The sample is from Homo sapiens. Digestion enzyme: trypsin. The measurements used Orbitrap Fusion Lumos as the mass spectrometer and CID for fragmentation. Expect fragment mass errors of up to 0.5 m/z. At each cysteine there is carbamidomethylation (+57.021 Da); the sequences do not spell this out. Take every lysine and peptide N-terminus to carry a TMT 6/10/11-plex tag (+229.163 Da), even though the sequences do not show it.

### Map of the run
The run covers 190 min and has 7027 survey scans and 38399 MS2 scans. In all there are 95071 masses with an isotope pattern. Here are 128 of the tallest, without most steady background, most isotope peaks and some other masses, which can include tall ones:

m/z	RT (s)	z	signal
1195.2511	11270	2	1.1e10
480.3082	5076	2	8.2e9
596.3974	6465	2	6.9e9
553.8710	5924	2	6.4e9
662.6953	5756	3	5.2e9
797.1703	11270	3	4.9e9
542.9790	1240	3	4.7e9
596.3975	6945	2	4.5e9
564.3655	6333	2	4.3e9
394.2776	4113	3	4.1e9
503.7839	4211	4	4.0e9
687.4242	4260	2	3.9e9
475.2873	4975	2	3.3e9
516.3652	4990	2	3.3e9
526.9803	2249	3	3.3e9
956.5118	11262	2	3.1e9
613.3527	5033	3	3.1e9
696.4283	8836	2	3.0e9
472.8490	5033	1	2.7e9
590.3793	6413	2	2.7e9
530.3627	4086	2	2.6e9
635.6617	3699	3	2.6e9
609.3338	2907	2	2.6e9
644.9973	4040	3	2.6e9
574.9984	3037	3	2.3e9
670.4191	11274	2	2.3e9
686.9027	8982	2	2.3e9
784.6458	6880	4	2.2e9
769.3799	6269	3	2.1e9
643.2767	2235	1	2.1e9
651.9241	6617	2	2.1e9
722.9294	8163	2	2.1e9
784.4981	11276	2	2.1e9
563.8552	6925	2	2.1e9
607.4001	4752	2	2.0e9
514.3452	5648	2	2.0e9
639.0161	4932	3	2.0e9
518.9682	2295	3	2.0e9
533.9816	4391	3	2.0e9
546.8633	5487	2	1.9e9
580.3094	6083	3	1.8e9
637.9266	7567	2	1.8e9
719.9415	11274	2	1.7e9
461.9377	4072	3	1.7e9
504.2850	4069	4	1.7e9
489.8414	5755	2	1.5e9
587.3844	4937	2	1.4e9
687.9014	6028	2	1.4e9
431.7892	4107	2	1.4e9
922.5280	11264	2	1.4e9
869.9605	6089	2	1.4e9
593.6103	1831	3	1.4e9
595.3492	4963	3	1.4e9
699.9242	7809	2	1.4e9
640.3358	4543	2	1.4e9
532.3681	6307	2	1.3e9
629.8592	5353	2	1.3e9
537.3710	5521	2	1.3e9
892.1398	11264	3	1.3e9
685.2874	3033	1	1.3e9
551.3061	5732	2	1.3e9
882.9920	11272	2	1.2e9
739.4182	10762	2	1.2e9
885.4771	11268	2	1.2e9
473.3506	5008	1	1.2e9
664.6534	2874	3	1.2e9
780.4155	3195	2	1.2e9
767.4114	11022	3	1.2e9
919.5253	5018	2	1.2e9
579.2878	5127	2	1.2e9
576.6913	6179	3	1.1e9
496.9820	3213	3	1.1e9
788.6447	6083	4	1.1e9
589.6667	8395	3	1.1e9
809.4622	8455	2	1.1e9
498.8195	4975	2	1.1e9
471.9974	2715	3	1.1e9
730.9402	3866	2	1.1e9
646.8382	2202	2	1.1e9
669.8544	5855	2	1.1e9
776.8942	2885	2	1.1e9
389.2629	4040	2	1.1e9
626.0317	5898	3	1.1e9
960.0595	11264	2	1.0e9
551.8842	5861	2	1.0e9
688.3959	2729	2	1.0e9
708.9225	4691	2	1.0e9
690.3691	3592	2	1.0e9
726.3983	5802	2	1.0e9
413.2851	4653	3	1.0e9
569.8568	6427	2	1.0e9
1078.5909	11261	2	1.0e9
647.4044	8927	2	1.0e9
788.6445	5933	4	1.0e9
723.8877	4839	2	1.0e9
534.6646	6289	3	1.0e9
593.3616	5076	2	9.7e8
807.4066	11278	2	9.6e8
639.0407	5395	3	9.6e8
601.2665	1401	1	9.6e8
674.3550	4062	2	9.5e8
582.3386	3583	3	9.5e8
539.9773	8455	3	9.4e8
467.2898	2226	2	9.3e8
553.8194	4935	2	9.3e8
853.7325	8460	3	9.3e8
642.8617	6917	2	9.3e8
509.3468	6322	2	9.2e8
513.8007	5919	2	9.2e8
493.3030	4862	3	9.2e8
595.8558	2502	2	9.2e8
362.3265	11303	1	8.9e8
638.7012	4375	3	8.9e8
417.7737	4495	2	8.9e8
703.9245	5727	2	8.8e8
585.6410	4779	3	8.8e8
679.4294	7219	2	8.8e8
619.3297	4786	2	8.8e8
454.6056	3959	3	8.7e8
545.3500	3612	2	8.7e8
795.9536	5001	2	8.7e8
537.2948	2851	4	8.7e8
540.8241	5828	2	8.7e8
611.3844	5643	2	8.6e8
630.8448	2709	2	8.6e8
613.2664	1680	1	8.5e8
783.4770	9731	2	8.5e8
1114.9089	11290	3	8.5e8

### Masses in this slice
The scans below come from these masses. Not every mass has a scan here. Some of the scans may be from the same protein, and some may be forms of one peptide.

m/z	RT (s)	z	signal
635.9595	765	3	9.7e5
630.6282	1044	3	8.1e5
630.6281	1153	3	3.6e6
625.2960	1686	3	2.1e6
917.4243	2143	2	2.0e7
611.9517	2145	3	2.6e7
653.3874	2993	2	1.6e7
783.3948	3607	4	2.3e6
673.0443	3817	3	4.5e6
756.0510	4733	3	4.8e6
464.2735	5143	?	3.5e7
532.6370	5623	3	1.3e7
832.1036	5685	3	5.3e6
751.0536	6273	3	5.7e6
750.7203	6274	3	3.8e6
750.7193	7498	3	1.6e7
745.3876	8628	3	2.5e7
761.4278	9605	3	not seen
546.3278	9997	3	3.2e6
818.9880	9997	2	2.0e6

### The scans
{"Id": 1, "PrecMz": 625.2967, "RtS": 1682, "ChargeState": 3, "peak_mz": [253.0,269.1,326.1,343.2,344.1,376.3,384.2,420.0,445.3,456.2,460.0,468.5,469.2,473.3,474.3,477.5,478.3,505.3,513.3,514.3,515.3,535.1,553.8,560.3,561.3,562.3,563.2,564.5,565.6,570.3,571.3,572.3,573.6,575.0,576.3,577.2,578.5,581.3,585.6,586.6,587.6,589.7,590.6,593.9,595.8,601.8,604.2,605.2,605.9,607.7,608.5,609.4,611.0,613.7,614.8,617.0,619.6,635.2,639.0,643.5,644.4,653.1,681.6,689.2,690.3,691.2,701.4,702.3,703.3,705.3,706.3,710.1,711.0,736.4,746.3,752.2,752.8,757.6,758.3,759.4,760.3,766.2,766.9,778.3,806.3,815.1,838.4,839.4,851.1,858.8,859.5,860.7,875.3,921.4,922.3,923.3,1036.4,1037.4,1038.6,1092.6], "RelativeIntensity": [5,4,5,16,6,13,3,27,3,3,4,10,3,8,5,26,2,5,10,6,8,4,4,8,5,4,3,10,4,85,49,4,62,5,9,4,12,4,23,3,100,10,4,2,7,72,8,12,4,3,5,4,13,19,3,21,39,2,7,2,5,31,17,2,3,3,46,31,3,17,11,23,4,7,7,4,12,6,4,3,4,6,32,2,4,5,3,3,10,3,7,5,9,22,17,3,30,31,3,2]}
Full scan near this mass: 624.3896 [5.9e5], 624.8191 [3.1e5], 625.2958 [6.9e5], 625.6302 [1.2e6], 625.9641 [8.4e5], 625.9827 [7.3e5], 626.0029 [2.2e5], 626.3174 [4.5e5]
Fragment ions: 343.2: y3 | 456.2: y4 | 513.3: y5 | 570.3: y6 | 701.4: y7 | 838.4: y8 | 420.0: y8 2+ | 585.6: y11 2+ | 445.3: b3 | 576.3: b4 | 705.3: b5 | 806.3: b6 | 921.4: b7 | 1036.4: b8 | 587.6: b9 2+ | 653.1: b10 2+ | 681.6: b11 2+ | 710.1: b12 2+ | 477.5: y9 2+ or y13 3+ | 619.6: p-H2O 3+ | 577.2: b4 13C
Plausible peptides:
* GGTMETDDHMGGIPAR - almost certain
From: Putative PIP5K1A and PSMD4-like protein (PIPSL, A2A3N6) (or a close relative)

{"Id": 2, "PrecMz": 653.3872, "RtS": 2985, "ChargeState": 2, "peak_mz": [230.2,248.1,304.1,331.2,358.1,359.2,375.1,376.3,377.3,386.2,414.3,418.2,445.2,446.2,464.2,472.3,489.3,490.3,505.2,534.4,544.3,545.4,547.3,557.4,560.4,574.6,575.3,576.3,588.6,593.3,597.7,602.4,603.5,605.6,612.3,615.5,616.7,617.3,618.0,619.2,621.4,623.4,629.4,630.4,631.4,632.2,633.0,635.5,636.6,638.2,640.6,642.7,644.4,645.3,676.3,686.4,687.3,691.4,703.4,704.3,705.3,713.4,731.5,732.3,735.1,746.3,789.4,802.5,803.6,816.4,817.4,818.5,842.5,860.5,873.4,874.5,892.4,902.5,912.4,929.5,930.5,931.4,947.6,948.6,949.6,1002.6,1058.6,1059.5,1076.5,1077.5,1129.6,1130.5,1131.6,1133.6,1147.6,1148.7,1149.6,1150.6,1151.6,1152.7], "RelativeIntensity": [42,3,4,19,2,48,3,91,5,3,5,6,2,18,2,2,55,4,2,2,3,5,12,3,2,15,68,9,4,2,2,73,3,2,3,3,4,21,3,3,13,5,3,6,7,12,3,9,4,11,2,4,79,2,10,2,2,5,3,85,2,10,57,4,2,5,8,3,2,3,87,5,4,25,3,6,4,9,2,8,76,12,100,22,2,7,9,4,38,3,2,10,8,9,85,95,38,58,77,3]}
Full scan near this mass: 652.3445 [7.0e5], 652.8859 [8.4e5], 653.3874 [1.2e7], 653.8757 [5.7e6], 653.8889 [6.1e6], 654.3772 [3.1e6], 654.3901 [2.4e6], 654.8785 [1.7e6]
Fragment ions: 376.3: y1 | 489.3: y2 | 602.4: y3 | 731.5: y4 | 860.5: y5 | 947.6: y6 | 359.2: b1 | 446.2: b2 | 575.3: b3 | 704.3: b4 | 817.4: b5 | 930.5: b6 | 713.4: y4-H2O | 842.5: y5-H2O | 929.5: y6-H2O | 557.4: b3-H2O | 686.4: b4-H2O | 912.4: b6-H2O | 331.2: a1 | 418.2: a2 | 547.3: a3 | 676.3: a4 | 789.4: a5 | 902.5: a6 | 644.4: p-H2O 2+ | 377.3: y1 13C | 490.3: y2 13C | 576.3: b3 13C | 603.5: y3 13C | 705.3: b4 13C | 732.3: y4 13C | 818.5: b5 13C | 931.4: b6 13C | 948.6: y6 13C
Plausible peptides:
* ESEELLK - about even
* ESEEILK - about even
From: Centriolar coiled-coil protein of 110 kDa (CCP110, O43303) (or a close relative)

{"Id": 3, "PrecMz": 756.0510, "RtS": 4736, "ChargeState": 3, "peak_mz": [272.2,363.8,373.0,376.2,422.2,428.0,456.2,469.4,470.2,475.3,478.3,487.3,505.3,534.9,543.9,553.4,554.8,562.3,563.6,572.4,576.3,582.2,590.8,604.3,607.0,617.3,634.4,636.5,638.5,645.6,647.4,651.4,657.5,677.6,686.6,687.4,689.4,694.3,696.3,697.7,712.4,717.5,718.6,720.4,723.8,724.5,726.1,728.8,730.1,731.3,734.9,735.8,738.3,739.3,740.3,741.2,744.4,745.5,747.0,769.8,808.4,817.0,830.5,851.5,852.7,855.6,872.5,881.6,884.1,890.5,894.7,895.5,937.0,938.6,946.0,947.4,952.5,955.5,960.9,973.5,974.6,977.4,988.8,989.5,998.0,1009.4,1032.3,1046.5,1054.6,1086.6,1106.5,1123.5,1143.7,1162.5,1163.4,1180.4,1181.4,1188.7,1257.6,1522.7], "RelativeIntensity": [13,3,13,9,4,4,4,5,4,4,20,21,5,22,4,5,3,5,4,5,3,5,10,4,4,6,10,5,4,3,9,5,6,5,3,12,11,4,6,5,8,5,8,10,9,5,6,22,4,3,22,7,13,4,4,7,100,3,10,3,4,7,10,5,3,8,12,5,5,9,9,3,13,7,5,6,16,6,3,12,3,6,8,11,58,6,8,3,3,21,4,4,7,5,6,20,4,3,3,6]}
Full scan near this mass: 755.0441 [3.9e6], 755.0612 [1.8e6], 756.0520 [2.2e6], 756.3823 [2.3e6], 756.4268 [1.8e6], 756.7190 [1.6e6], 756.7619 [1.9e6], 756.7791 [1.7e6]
Fragment ions: 272.2: y2 | 487.3: y4 | 634.4: y5 | 1009.4: y8 | 505.3: y8 2+ | 1123.5: y9 | 562.3: y9 2+ | 1180.4: y10 | 590.8: y10 2+ | 647.4: y11 2+ | 1522.7: y13 | 657.5: b4 | 744.4: b5 | 872.5: b6 | 973.5: b7 | 1086.6: b8 | 1143.7: b9 | 572.4: b9 2+ | 1257.6: b10 | 817.0: b13 2+ | 890.5: b14 2+ | 998.0: b16 2+ | 1046.5: b17 2+ | 617.3: y5-NH3 | 1106.5: y9-NH3 | 1162.5: y10-H2O | 955.5: b7-H2O | 989.5: b16-H2O 2+ or b16-NH3 2+ | 745.5: b5 13C | 974.6: b7 13C | 1181.4: y10 13C
Plausible peptides:
* LLSNSQTLGNDM(ox)LM(ox)NTPR - almost certain
From: TIMELESS-interacting protein (TIPIN, Q9BVW5)

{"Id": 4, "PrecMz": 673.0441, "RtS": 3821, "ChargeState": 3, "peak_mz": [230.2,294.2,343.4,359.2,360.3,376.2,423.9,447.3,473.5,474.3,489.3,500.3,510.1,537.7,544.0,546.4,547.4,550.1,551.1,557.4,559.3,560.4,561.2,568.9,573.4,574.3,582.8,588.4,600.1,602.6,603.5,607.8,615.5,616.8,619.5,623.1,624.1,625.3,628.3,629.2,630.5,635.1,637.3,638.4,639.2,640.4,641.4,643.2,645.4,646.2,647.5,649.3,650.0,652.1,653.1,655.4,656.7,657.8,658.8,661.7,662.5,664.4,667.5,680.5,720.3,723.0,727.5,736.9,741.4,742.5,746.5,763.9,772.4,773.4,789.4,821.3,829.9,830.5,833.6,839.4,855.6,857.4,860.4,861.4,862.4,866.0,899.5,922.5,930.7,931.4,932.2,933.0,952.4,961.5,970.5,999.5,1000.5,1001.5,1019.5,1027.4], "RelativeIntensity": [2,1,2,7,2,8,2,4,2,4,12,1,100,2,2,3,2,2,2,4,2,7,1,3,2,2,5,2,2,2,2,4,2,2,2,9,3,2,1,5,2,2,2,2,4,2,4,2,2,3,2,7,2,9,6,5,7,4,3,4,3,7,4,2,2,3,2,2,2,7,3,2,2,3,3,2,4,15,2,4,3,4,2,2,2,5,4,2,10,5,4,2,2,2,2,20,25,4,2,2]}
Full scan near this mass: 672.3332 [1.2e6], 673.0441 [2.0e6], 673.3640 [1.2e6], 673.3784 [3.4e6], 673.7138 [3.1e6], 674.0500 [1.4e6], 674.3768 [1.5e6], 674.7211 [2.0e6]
Fragment ions: 359.2: y3 | 474.3: y4 | 773.4: y7 | 999.5: y9 | 510.1: b5 2+ | 623.1: b7 2+ | 1000.5: b5-H2O | 360.3: y3 13C
Plausible peptides:
* KVCGDPEVTVDALR - highly likely
From: E3 ubiquitin-protein ligase HECTD3 (HECTD3, Q5T447)

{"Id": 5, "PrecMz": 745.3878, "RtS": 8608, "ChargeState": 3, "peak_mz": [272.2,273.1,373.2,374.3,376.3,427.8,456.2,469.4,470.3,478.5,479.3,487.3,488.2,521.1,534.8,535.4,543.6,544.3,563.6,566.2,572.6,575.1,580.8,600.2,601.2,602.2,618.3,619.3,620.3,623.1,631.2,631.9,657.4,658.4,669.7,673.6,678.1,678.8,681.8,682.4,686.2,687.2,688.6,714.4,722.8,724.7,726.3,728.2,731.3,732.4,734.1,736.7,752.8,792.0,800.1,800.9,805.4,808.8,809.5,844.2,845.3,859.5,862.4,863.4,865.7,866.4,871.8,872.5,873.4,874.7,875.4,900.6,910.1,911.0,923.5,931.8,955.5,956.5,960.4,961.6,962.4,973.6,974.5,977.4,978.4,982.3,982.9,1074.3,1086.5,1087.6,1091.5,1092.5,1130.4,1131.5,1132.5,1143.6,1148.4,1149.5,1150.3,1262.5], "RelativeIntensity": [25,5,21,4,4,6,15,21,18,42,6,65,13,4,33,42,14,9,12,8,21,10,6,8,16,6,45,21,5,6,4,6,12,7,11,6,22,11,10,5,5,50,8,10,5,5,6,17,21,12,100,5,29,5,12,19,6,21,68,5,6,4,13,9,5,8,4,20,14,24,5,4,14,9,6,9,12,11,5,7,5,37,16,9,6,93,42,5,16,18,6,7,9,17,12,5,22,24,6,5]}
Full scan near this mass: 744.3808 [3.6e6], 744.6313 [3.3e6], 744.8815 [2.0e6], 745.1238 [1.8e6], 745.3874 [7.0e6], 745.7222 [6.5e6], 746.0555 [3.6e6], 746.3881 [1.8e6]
Compared with scan 3, this peptide measures about 31.99 Da lighter. Recurring here: scan 3's b4, b6, b7, b8, b9, b9 2+, y2 and y4. Moved by the same mass, divided by the ion's charge: scan 3's b14 2+ to 874.7, b16 2+ to 982.3, y8 to 977.4, y9 to 1091.5, y10 to 1148.4.
Fragment ions: 272.2: y2 | 373.2: y3 | 487.3: y4 | 618.3: y5 | 731.3: y6 | 862.4: y7 | 977.4: y8 | 1091.5: y9 | 1148.4: y10 | 575.1: y10 2+ | 681.8: y12 2+ | 456.2: b2 | 657.4: b4 | 872.5: b6 | 973.6: b7 | 1086.5: b8 | 1143.6: b9 | 572.6: b9 2+ | 687.2: b11 2+ | 874.7: b14 2+ | 982.3: b16 2+ | 600.2: y5-H2O | 601.2: y5-NH3 | 960.4: y8-NH3 | 1131.5: y10-NH3 | 955.5: b7-H2O | 678.1: b11-H2O 2+ | 800.1: b13-H2O 2+ | 374.3: y3 13C | 488.2: y4 13C | 602.2: y5-NH3 13C | 619.3: y5 13C | 732.4: y6 13C | 873.4: b6 13C | 974.5: b7 13C | 978.4: y8 13C | 1132.5: y10-NH3 13C
Plausible peptides:
* LLSNSQTLGNDMLMNTPR - almost certain
From: TIMELESS-interacting protein (TIPIN, Q9BVW5)

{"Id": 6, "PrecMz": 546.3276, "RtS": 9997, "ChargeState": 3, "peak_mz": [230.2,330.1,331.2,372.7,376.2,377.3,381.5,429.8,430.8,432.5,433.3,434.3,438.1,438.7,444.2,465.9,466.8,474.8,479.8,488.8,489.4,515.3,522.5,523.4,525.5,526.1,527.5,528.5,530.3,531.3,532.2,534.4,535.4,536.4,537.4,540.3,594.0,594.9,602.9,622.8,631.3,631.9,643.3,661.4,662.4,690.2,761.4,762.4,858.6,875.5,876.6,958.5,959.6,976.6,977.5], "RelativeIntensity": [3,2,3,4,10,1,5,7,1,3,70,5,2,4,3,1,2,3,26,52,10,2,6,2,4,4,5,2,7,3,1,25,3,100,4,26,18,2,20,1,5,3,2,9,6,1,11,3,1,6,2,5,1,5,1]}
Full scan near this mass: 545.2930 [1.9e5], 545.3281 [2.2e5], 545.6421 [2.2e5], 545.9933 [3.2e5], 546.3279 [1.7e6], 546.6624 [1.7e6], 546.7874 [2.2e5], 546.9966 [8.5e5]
Fragment ions: 376.2: y1 | 433.3: y2 | 661.4: y4 | 331.2: y4 2+ | 444.2: b2 | 515.3: b3 | 761.4: b5 | 875.5: b6 | 976.6: b7 | 602.9: b9 2+ | 631.3: b10 2+ | 530.3: y3-H2O | 643.3: y4-H2O | 536.4: b8-H2O 2+ | 594.0: b9-H2O 2+ | 488.8: b7 2+ or y7 2+ | 540.3: p-H2O 3+ | 377.3: y1 13C | 434.3: y2 13C | 977.5: b7 13C
Plausible peptides:
* LTAFVNTLN(deam)GK - almost certain
From: Putative PIP5K1A and PSMD4-like protein (PIPSL, A2A3N6) (or a close relative)

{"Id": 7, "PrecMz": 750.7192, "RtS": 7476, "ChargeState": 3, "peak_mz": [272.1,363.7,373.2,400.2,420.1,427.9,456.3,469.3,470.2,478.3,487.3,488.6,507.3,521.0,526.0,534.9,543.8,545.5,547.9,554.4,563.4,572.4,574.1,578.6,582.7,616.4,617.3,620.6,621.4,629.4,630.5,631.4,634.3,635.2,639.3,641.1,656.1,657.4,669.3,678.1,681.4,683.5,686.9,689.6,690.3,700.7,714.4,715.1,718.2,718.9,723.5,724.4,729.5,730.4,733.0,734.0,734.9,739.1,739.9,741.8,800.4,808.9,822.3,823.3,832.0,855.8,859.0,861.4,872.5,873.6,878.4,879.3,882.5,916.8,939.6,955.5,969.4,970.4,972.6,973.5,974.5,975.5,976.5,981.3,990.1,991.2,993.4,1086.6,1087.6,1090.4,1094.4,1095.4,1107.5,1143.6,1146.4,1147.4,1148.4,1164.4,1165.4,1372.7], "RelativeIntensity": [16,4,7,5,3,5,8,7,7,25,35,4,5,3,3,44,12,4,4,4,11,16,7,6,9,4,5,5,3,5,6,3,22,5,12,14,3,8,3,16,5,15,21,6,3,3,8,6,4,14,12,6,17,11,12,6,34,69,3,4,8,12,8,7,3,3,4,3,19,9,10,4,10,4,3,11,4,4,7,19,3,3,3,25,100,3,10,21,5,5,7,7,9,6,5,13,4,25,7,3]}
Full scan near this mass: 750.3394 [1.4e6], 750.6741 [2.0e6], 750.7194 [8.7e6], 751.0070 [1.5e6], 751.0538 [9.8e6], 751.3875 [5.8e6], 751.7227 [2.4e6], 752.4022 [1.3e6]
Compared with scan 3, this peptide measures about 16.00 Da lighter. The peaks in common include scan 3's b6, b7, b8, b9, b9 2+, y2, y4 and y5. Shifted by that mass, divided by the ion's charge: scan 3's b13 2+ to 808.9, b14 2+ to 882.5, b16 2+ to 990.1, y8 to 993.4, y9 to 1107.5.
Fragment ions: 272.1: y2 | 373.2: y3 | 487.3: y4 | 634.3: y5 | 878.4: y7 | 993.4: y8 | 1107.5: y9 | 554.4: y9 2+ | 1164.4: y10 | 582.7: y10 2+ | 456.3: b2 | 657.4: b4 | 872.5: b6 | 973.5: b7 | 1086.6: b8 | 543.8: b8 2+ | 1143.6: b9 | 572.4: b9 2+ | 1372.7: b11 | 686.9: b11 2+ | 808.9: b13 2+ | 882.5: b14 2+ | 990.1: b16 2+ | 470.2: y4-NH3 | 861.4: y7-NH3 | 1147.4: y10-NH3 | 955.5: b7-H2O | 563.4: b9-H2O 2+ | 678.1: b11-H2O 2+ | 639.3: y11 2+ or b4-H2O | 635.2: y5 13C | 873.6: b6 13C | 879.3: y7 13C | 974.5: b7 13C | 1087.6: b8 13C | 1148.4: y10-NH3 13C | 1165.4: y10 13C
Plausible peptides:
* LLSNSQTLGNDMLM(ox)NTPR - almost certain
From: TIMELESS-interacting protein (TIPIN, Q9BVW5)

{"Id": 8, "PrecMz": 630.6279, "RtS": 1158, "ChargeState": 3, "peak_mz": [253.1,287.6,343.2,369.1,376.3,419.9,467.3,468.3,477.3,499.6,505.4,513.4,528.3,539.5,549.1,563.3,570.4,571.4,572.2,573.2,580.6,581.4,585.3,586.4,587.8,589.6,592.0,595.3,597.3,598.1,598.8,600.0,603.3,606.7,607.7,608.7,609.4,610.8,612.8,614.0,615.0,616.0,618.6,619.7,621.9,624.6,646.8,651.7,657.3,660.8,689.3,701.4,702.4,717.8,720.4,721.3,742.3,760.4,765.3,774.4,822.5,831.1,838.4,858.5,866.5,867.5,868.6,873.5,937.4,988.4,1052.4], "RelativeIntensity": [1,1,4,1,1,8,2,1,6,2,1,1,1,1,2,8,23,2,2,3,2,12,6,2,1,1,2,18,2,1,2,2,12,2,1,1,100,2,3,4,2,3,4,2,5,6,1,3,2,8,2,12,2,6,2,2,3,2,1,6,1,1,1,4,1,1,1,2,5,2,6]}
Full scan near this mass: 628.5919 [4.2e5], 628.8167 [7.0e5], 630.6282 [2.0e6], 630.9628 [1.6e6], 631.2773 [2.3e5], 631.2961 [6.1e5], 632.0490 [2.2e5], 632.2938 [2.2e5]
Relative to scan 1, this peptide measures about 15.99 Da heavier. Shared peaks include scan 1's y3, y6, y7, y8 2+ and y11 2+. Shifted by that mass, divided by the ion's charge: that scan's b5 to 721.3, b7 to 937.4, b8 to 1052.4, b9 2+ to 595.3, b10 2+ to 660.8.
Fragment ions: 343.2: y3 | 570.4: y6 | 701.4: y7 | 419.9: y8 2+ | 477.3: y9 2+ | 585.3: y11 2+ | 721.3: b5 | 937.4: b7 | 1052.4: b8 | 595.3: b9 2+ | 660.8: b10 2+ | 717.8: b12 2+ | 858.5: b15 2+ | 571.4: y6 13C | 702.4: y7 13C
Plausible peptides:
* GGTM(ox)ETDDHMGGIPAR - almost certain
From: Putative PIP5K1A and PSMD4-like protein (PIPSL, A2A3N6) (or a close relative)

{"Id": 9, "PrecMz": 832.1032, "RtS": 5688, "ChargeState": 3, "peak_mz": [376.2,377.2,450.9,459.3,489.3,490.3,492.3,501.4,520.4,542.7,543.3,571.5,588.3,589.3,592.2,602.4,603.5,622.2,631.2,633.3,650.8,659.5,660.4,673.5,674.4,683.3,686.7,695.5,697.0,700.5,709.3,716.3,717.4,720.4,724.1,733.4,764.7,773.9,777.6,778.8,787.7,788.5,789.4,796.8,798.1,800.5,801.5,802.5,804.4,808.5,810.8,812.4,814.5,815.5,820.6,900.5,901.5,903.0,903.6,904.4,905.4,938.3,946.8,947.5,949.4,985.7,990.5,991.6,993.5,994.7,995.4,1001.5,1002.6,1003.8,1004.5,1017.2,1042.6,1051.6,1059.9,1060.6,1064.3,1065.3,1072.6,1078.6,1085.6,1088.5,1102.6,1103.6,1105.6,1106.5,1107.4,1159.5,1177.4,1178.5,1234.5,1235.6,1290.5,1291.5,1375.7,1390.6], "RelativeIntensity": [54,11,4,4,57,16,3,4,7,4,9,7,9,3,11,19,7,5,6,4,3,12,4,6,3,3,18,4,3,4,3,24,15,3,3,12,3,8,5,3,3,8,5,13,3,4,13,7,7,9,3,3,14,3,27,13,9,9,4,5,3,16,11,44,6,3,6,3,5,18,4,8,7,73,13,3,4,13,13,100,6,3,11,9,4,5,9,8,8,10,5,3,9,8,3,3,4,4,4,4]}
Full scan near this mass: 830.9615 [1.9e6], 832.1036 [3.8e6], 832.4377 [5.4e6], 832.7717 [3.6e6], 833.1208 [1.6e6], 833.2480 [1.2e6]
Fragment ions: 376.2: y1 | 489.3: y2 | 602.4: y3 | 673.5: y4 | 788.5: y5 | 903.6: y6 | 990.5: y7 | 1105.6: y8 | 697.0: y11 2+ | 459.3: b3 | 588.3: b4 | 716.3: b6 | 900.5: b8 | 1001.5: b9 | 1102.6: b10 | 796.8: b15 2+ | 946.8: b18 2+ | 1003.8: b19 2+ | 1059.9: b20 2+ | 994.7: b19-H2O 2+ | 659.5: y10-H2O 2+ or b5 | 377.2: y1 13C | 490.3: y2 13C | 589.3: b4 13C | 603.5: y3 13C | 674.4: y4 13C | 789.4: y5 13C | 901.5: b8 13C | 991.6: y7 13C
Plausible peptides:
* SAAEAGIATTGTEDSDDALLK - almost certain
From: Putative PIP5K1A and PSMD4-like protein (PIPSL, A2A3N6) (or a close relative)

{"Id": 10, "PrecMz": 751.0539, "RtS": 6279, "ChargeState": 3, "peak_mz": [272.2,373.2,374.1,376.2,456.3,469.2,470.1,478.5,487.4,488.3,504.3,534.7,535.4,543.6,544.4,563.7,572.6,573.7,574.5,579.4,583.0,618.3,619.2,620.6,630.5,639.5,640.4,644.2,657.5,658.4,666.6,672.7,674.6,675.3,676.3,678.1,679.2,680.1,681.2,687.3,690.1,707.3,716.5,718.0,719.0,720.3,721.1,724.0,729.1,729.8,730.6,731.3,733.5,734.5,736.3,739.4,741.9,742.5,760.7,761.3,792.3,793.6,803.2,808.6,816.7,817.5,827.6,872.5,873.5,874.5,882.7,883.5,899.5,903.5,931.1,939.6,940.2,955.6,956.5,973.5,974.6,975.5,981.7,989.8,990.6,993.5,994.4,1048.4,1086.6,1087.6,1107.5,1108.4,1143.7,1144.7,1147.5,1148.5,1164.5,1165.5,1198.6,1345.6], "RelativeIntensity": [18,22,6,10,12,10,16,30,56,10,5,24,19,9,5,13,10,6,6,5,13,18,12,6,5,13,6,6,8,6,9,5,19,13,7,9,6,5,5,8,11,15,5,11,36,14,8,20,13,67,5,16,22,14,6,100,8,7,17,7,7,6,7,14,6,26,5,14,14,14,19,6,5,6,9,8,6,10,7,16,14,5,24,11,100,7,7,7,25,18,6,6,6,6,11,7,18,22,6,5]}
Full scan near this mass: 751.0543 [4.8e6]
Fragment ions: 272.2: y2 | 373.2: y3 | 618.3: y5 | 731.3: y6 | 993.5: y8 | 1107.5: y9 | 1164.5: y10 | 583.0: y10 2+ | 690.1: y12 2+ | 456.3: b2 | 657.5: b4 | 872.5: b6 | 973.5: b7 | 1086.6: b8 | 1143.7: b9 | 572.6: b9 2+ | 687.3: b11 2+ | 760.7: b12 2+ | 882.7: b14 2+ | 939.6: b15 2+ | 469.2: y4-H2O | 1147.5: y10-NH3 | 955.6: b7-H2O | 716.5: a5 | 487.4: y4 or b7 2+ | 639.5: y11 2+ or b4-H2O | 374.1: y3 13C | 1087.6: b8 13C | 1144.7: b9 13C | 1148.5: y10-NH3 13C
Plausible peptides:
* LLSNSQTLGNDM(ox)LMNTPR isolated at M+1 - highly likely
From: TIMELESS-interacting protein (TIPIN, Q9BVW5)

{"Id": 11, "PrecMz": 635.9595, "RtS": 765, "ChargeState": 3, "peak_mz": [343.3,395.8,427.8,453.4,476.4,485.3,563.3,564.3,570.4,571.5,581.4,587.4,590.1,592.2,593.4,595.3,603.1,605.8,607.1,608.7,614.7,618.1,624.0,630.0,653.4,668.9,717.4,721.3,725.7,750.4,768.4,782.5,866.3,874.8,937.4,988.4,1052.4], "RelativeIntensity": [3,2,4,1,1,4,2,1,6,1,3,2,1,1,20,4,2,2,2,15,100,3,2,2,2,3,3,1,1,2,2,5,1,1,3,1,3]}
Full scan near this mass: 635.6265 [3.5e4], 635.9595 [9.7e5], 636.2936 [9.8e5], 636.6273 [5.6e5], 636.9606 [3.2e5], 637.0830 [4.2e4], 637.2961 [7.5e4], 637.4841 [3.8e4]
Relative to scan 8, the neutral mass is about 15.99 Da heavier. Recurring here: scan 8's b7, b8, b9 2+, y3 and y6. Moved by the same mass, divided by the ion's charge: scan 8's b10 2+ to 668.9, y7 to 717.4, y8 2+ to 427.8, y9 2+ to 485.3, y11 2+ to 593.4.
Fragment ions: 343.3: y3 | 570.4: y6 | 717.4: y7 | 427.8: y8 2+ | 485.3: y9 2+ | 593.4: y11 2+ | 937.4: b7 | 1052.4: b8 | 595.3: b9 2+ | 668.9: b10 2+ | 571.5: y6 13C
Plausible peptides:
* GGTM(ox)ETDDHM(ox)GGIPAR - almost certain
From: Putative PIP5K1A and PSMD4-like protein (PIPSL, A2A3N6) (or a close relative)

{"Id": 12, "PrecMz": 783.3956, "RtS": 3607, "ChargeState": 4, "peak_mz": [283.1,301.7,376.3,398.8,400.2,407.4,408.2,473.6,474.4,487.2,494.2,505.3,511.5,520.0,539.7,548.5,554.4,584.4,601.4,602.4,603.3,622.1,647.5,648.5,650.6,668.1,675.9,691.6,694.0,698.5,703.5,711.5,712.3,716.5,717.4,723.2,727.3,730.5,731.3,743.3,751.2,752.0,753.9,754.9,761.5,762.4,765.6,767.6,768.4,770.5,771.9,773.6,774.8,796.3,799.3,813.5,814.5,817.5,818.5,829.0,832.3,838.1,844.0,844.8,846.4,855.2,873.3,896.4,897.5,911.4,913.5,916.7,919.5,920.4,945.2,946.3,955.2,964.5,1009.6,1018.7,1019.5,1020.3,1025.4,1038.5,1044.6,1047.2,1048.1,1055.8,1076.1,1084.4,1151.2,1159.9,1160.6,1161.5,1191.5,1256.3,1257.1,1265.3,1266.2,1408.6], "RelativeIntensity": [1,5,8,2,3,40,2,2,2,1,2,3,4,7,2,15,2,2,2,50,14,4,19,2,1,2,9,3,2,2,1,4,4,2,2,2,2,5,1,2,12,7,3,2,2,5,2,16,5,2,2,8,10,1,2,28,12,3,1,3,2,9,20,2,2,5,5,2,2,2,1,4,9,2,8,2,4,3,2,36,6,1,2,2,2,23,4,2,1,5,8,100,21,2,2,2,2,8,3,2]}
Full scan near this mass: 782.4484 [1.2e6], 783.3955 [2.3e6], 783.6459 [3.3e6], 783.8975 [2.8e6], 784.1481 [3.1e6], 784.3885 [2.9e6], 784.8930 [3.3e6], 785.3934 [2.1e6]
Fragment ions: 376.3: y1 | 505.3: y2 | 813.5: y5 | 407.4: y5 2+ | 520.0: y7 2+ | 548.5: y8 2+ | 622.1: y9 2+ | 694.0: y11 2+ | 762.4: y12 2+ | 855.2: y14 2+ | 919.5: y15 2+ | 955.2: y16 2+ | 844.0: y22 3+ | 400.2: b2 | 730.5: b5 | 817.5: b6 | 964.5: b7 | 647.5: b11 2+ | 916.7: b16 2+ | 945.2: b17 2+ | 1018.7: b18 2+ | 1047.2: b19 2+ | 1159.9: b21 2+ | 602.4: y3 or b4 | 1265.3: y22 2+ or b23 2+ | 731.3: b5 13C | 814.5: y5 13C | 818.5: b6 13C
Plausible peptides:
* AVTTQSFGSNAEGQHSGFGPQPNPEK - almost certain
From: Leukocyte receptor cluster member 8 (LENG8, Q96PV6)

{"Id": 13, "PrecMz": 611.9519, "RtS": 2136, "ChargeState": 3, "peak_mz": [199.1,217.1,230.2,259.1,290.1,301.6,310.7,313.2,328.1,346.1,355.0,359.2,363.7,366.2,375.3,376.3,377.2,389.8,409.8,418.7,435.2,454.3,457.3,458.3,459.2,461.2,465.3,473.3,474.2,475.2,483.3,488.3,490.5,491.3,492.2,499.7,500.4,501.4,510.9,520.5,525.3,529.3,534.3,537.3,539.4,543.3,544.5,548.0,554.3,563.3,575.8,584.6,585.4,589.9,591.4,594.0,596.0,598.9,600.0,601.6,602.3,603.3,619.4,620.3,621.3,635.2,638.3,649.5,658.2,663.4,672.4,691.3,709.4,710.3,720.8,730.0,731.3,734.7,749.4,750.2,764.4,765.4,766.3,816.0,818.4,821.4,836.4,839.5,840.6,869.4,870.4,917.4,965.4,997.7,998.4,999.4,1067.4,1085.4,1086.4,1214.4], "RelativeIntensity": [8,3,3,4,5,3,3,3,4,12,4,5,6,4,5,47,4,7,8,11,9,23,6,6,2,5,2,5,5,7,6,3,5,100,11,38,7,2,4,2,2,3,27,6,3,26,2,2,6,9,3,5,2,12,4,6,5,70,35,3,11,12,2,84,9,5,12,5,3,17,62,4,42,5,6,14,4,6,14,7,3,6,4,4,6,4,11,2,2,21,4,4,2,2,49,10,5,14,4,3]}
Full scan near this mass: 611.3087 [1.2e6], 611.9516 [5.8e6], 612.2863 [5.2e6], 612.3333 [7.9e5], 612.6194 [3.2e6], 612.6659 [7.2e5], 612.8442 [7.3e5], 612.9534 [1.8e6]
Fragment ions: 376.3: y1 | 491.3: y2 | 620.3: y3 | 749.4: y4 | 836.4: y5 | 418.7: y5 2+ | 965.4: y6 | 483.3: y6 2+ | 563.3: y7 2+ | 598.9: y8 2+ | 537.3: b2 | 638.3: b3 | 709.4: b4 | 869.4: b5 | 435.2: b5 2+ | 998.4: b6 | 499.7: b6 2+ | 1085.4: b7 | 543.3: b7 2+ | 1214.4: b8 | 672.4: b9 2+ | 730.0: b10 2+ | 359.2: y1-NH3 | 473.3: y2-H2O | 602.3: y3-H2O | 603.3: y3-NH3 | 731.3: y4-H2O | 409.8: y5-H2O 2+ | 589.9: y8-H2O 2+ | 691.3: b4-H2O | 1067.4: b7-H2O | 534.3: b7-H2O 2+ | 663.4: b9-H2O 2+ | 377.2: y1 13C | 492.2: y2 13C | 621.3: y3 13C | 710.3: b4 13C | 750.2: y4 13C | 870.4: b5 13C | 999.4: b6 13C | 1086.4: b7 13C
Plausible peptides:
* CFTACESEEDK - almost certain
From: Leukocyte receptor cluster member 8 (LENG8, Q96PV6)

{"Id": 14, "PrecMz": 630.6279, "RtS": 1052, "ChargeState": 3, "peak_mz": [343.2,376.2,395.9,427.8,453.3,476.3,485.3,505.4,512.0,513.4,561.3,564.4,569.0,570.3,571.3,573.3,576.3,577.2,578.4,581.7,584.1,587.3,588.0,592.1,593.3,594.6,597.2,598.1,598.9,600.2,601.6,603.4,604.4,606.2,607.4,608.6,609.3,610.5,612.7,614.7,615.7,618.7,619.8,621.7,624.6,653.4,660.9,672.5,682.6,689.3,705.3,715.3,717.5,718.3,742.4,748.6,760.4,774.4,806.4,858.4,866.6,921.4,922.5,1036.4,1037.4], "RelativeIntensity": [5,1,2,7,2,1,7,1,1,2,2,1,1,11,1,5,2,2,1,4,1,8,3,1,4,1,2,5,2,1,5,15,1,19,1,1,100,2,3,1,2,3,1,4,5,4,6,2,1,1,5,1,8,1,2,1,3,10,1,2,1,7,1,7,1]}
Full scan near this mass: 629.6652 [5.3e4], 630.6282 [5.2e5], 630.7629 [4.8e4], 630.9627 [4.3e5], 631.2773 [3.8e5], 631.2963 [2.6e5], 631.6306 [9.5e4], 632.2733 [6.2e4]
Same precursor as scan 8, but 2 min earlier. A modification may sit on another residue here, which would move the fragments between the two sites. Shared peaks include that scan's b10 2+, b15 2+, y3 and y6.
Fragment ions: 343.2: y3 | 570.3: y6 | 717.5: y7 | 427.8: y8 2+ | 485.3: y9 2+ | 593.3: y11 2+ | 705.3: b5 | 921.4: b7 | 1036.4: b8 | 587.3: b9 2+ | 660.9: b10 2+ | 858.4: b15 2+ | 571.3: y6 13C | 718.3: y7 13C | 922.5: b7 13C | 1037.4: b8 13C
Plausible peptides:
* GGTMETDDHM(ox)GGIPAR - almost certain
From: Putative PIP5K1A and PSMD4-like protein (PIPSL, A2A3N6) (or a close relative)

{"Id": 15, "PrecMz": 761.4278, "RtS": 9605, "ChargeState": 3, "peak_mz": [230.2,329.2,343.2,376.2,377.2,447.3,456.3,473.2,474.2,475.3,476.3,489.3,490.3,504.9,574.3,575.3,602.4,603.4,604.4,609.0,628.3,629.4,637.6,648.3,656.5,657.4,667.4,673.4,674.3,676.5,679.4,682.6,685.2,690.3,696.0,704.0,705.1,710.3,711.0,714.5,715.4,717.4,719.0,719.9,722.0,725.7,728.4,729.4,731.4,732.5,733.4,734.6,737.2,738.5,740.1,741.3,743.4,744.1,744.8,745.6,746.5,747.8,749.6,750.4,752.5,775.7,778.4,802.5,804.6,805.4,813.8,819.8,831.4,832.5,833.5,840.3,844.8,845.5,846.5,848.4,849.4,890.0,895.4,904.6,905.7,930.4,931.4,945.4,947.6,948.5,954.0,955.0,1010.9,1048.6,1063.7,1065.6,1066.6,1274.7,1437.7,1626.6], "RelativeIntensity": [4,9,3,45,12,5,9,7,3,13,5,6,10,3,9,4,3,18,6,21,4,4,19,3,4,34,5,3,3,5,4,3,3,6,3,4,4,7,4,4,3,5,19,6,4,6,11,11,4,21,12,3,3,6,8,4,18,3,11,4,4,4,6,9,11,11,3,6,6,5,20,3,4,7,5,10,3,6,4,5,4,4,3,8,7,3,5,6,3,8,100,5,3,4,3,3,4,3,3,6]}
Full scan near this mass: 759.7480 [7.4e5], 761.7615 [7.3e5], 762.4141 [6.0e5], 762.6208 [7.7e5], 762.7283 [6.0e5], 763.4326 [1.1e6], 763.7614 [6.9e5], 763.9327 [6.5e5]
Fragment ions: 376.2: y1 | 475.3: y2 | 603.4: y3 | 732.5: y4 | 845.5: y5 | 1065.6: y7 | 676.5: y10 2+ | 802.5: b5 | 930.4: b6 | 609.0: b9 2+ | 637.6: b10 2+ | 719.0: b11 2+ | 775.7: b12 2+ | 840.3: b13 2+ | 954.0: b15 2+ | 714.5: y4-H2O | 456.3: b2-H2O | 377.2: y1 13C | 476.3: y2 13C | 604.4: y3 13C | 733.4: y4 13C | 846.5: y5 13C
Plausible peptides:
* MLNTLQTNAGYLEQVK isolated at M+1 - highly likely
* MLN(deam)TLQTNAGYLEQVK - less likely
From: Folylpolyglutamate synthase, mitochondrial (FPGS, Q05932)

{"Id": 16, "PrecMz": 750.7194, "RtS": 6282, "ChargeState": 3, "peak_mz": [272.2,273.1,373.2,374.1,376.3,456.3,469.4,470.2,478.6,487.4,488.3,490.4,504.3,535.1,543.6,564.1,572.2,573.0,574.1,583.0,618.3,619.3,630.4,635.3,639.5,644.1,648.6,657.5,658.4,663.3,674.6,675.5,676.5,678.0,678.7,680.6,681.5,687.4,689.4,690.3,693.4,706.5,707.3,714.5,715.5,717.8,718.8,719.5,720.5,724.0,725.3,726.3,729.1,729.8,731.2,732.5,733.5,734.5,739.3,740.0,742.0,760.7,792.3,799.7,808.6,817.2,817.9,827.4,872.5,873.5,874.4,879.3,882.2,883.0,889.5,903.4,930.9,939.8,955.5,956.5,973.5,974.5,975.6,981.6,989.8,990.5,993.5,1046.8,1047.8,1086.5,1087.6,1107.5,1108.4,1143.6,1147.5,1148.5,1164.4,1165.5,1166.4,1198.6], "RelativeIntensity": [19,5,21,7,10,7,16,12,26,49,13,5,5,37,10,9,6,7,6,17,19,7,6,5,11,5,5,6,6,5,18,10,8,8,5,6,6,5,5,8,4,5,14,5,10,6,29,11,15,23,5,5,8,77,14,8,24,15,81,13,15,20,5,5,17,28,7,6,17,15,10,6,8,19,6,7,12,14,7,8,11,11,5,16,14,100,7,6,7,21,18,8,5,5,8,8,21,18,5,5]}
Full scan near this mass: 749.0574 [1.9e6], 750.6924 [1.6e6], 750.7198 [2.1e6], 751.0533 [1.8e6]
The same precursor as scan 7, but 20 min earlier. A modification may sit on another residue here, which would move the fragments between the two sites. Shared peaks include scan 7's b9, y2, y3, y4, y8, y9, y10 and y10 2+.
Fragment ions: 272.2: y2 | 373.2: y3 | 487.4: y4 | 618.3: y5 | 993.5: y8 | 1107.5: y9 | 1164.4: y10 | 583.0: y10 2+ | 456.3: b2 | 657.5: b4 | 872.5: b6 | 973.5: b7 | 1086.5: b8 | 1143.6: b9 | 817.2: b13 2+ | 939.8: b15 2+ | 1147.5: y10-NH3 | 955.5: b7-H2O | 956.5: b7-NH3 | 678.0: b11-H2O 2+ | 639.5: y11 2+ or b4-H2O | 374.1: y3 13C | 488.3: y4 13C | 619.3: y5 13C | 1087.6: b8 13C | 1108.4: y9 13C | 1165.5: y10 13C
Plausible peptides:
* LLSNSQTLGNDM(ox)LMNTPR - almost certain
From: TIMELESS-interacting protein (TIPIN, Q9BVW5)

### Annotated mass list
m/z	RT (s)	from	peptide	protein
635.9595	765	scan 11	GGTM(ox)ETDDHM(ox)GGIPAR	PIPSL (or a close relative)
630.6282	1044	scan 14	GGTMETDDHM(ox)GGIPAR	PIPSL (or a close relative)
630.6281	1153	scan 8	GGTM(ox)ETDDHMGGIPAR	PIPSL (or a close relative)
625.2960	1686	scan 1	GGTMETDDHMGGIPAR	PIPSL (or a close relative)
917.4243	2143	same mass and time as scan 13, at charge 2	CFTACESEEDK	LENG8
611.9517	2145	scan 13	CFTACESEEDK	LENG8
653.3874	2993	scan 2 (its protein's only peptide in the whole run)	ESEELLK (I or L uncertain)	CCP110 (or a close relative) (rests on one peptide)
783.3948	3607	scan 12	AVTTQSFGSNAEGQHSGFGPQPNPEK	LENG8
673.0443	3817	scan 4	KVCGDPEVTVDALR	HECTD3
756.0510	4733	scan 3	LLSNSQTLGNDM(ox)LM(ox)NTPR	TIPIN
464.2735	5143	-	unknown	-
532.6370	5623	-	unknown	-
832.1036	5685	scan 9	SAAEAGIATTGTEDSDDALLK	PIPSL (or a close relative)
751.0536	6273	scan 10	LLSNSQTLGNDM(ox)LMNTPR isolated at M+1	TIPIN
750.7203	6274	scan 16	LLSNSQTLGNDM(ox)LMNTPR	TIPIN
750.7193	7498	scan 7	LLSNSQTLGNDMLM(ox)NTPR	TIPIN
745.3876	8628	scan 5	LLSNSQTLGNDMLMNTPR	TIPIN
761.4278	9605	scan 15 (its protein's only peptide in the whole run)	MLNTLQTNAGYLEQVK isolated at M+1	FPGS (rests on one peptide)
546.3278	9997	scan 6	LTAFVNTLN(deam)GK	PIPSL (or a close relative)
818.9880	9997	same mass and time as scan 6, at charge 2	LTAFVNTLN(deam)GK	PIPSL (or a close relative)

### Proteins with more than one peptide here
- Scans 1, 6, 8, 9, 11 and 14: 3 peptides of Putative PIP5K1A and PSMD4-like protein (PIPSL, A2A3N6). These scans cover residues 321-336, 638-648 and 727-747 of its 862 residues. Each could also come from a close relative.
- Scans 12 and 13: 2 peptides of Leukocyte receptor cluster member 8 (LENG8, Q96PV6). These scans cover residues 244-269 and 300-310 of its 800 residues.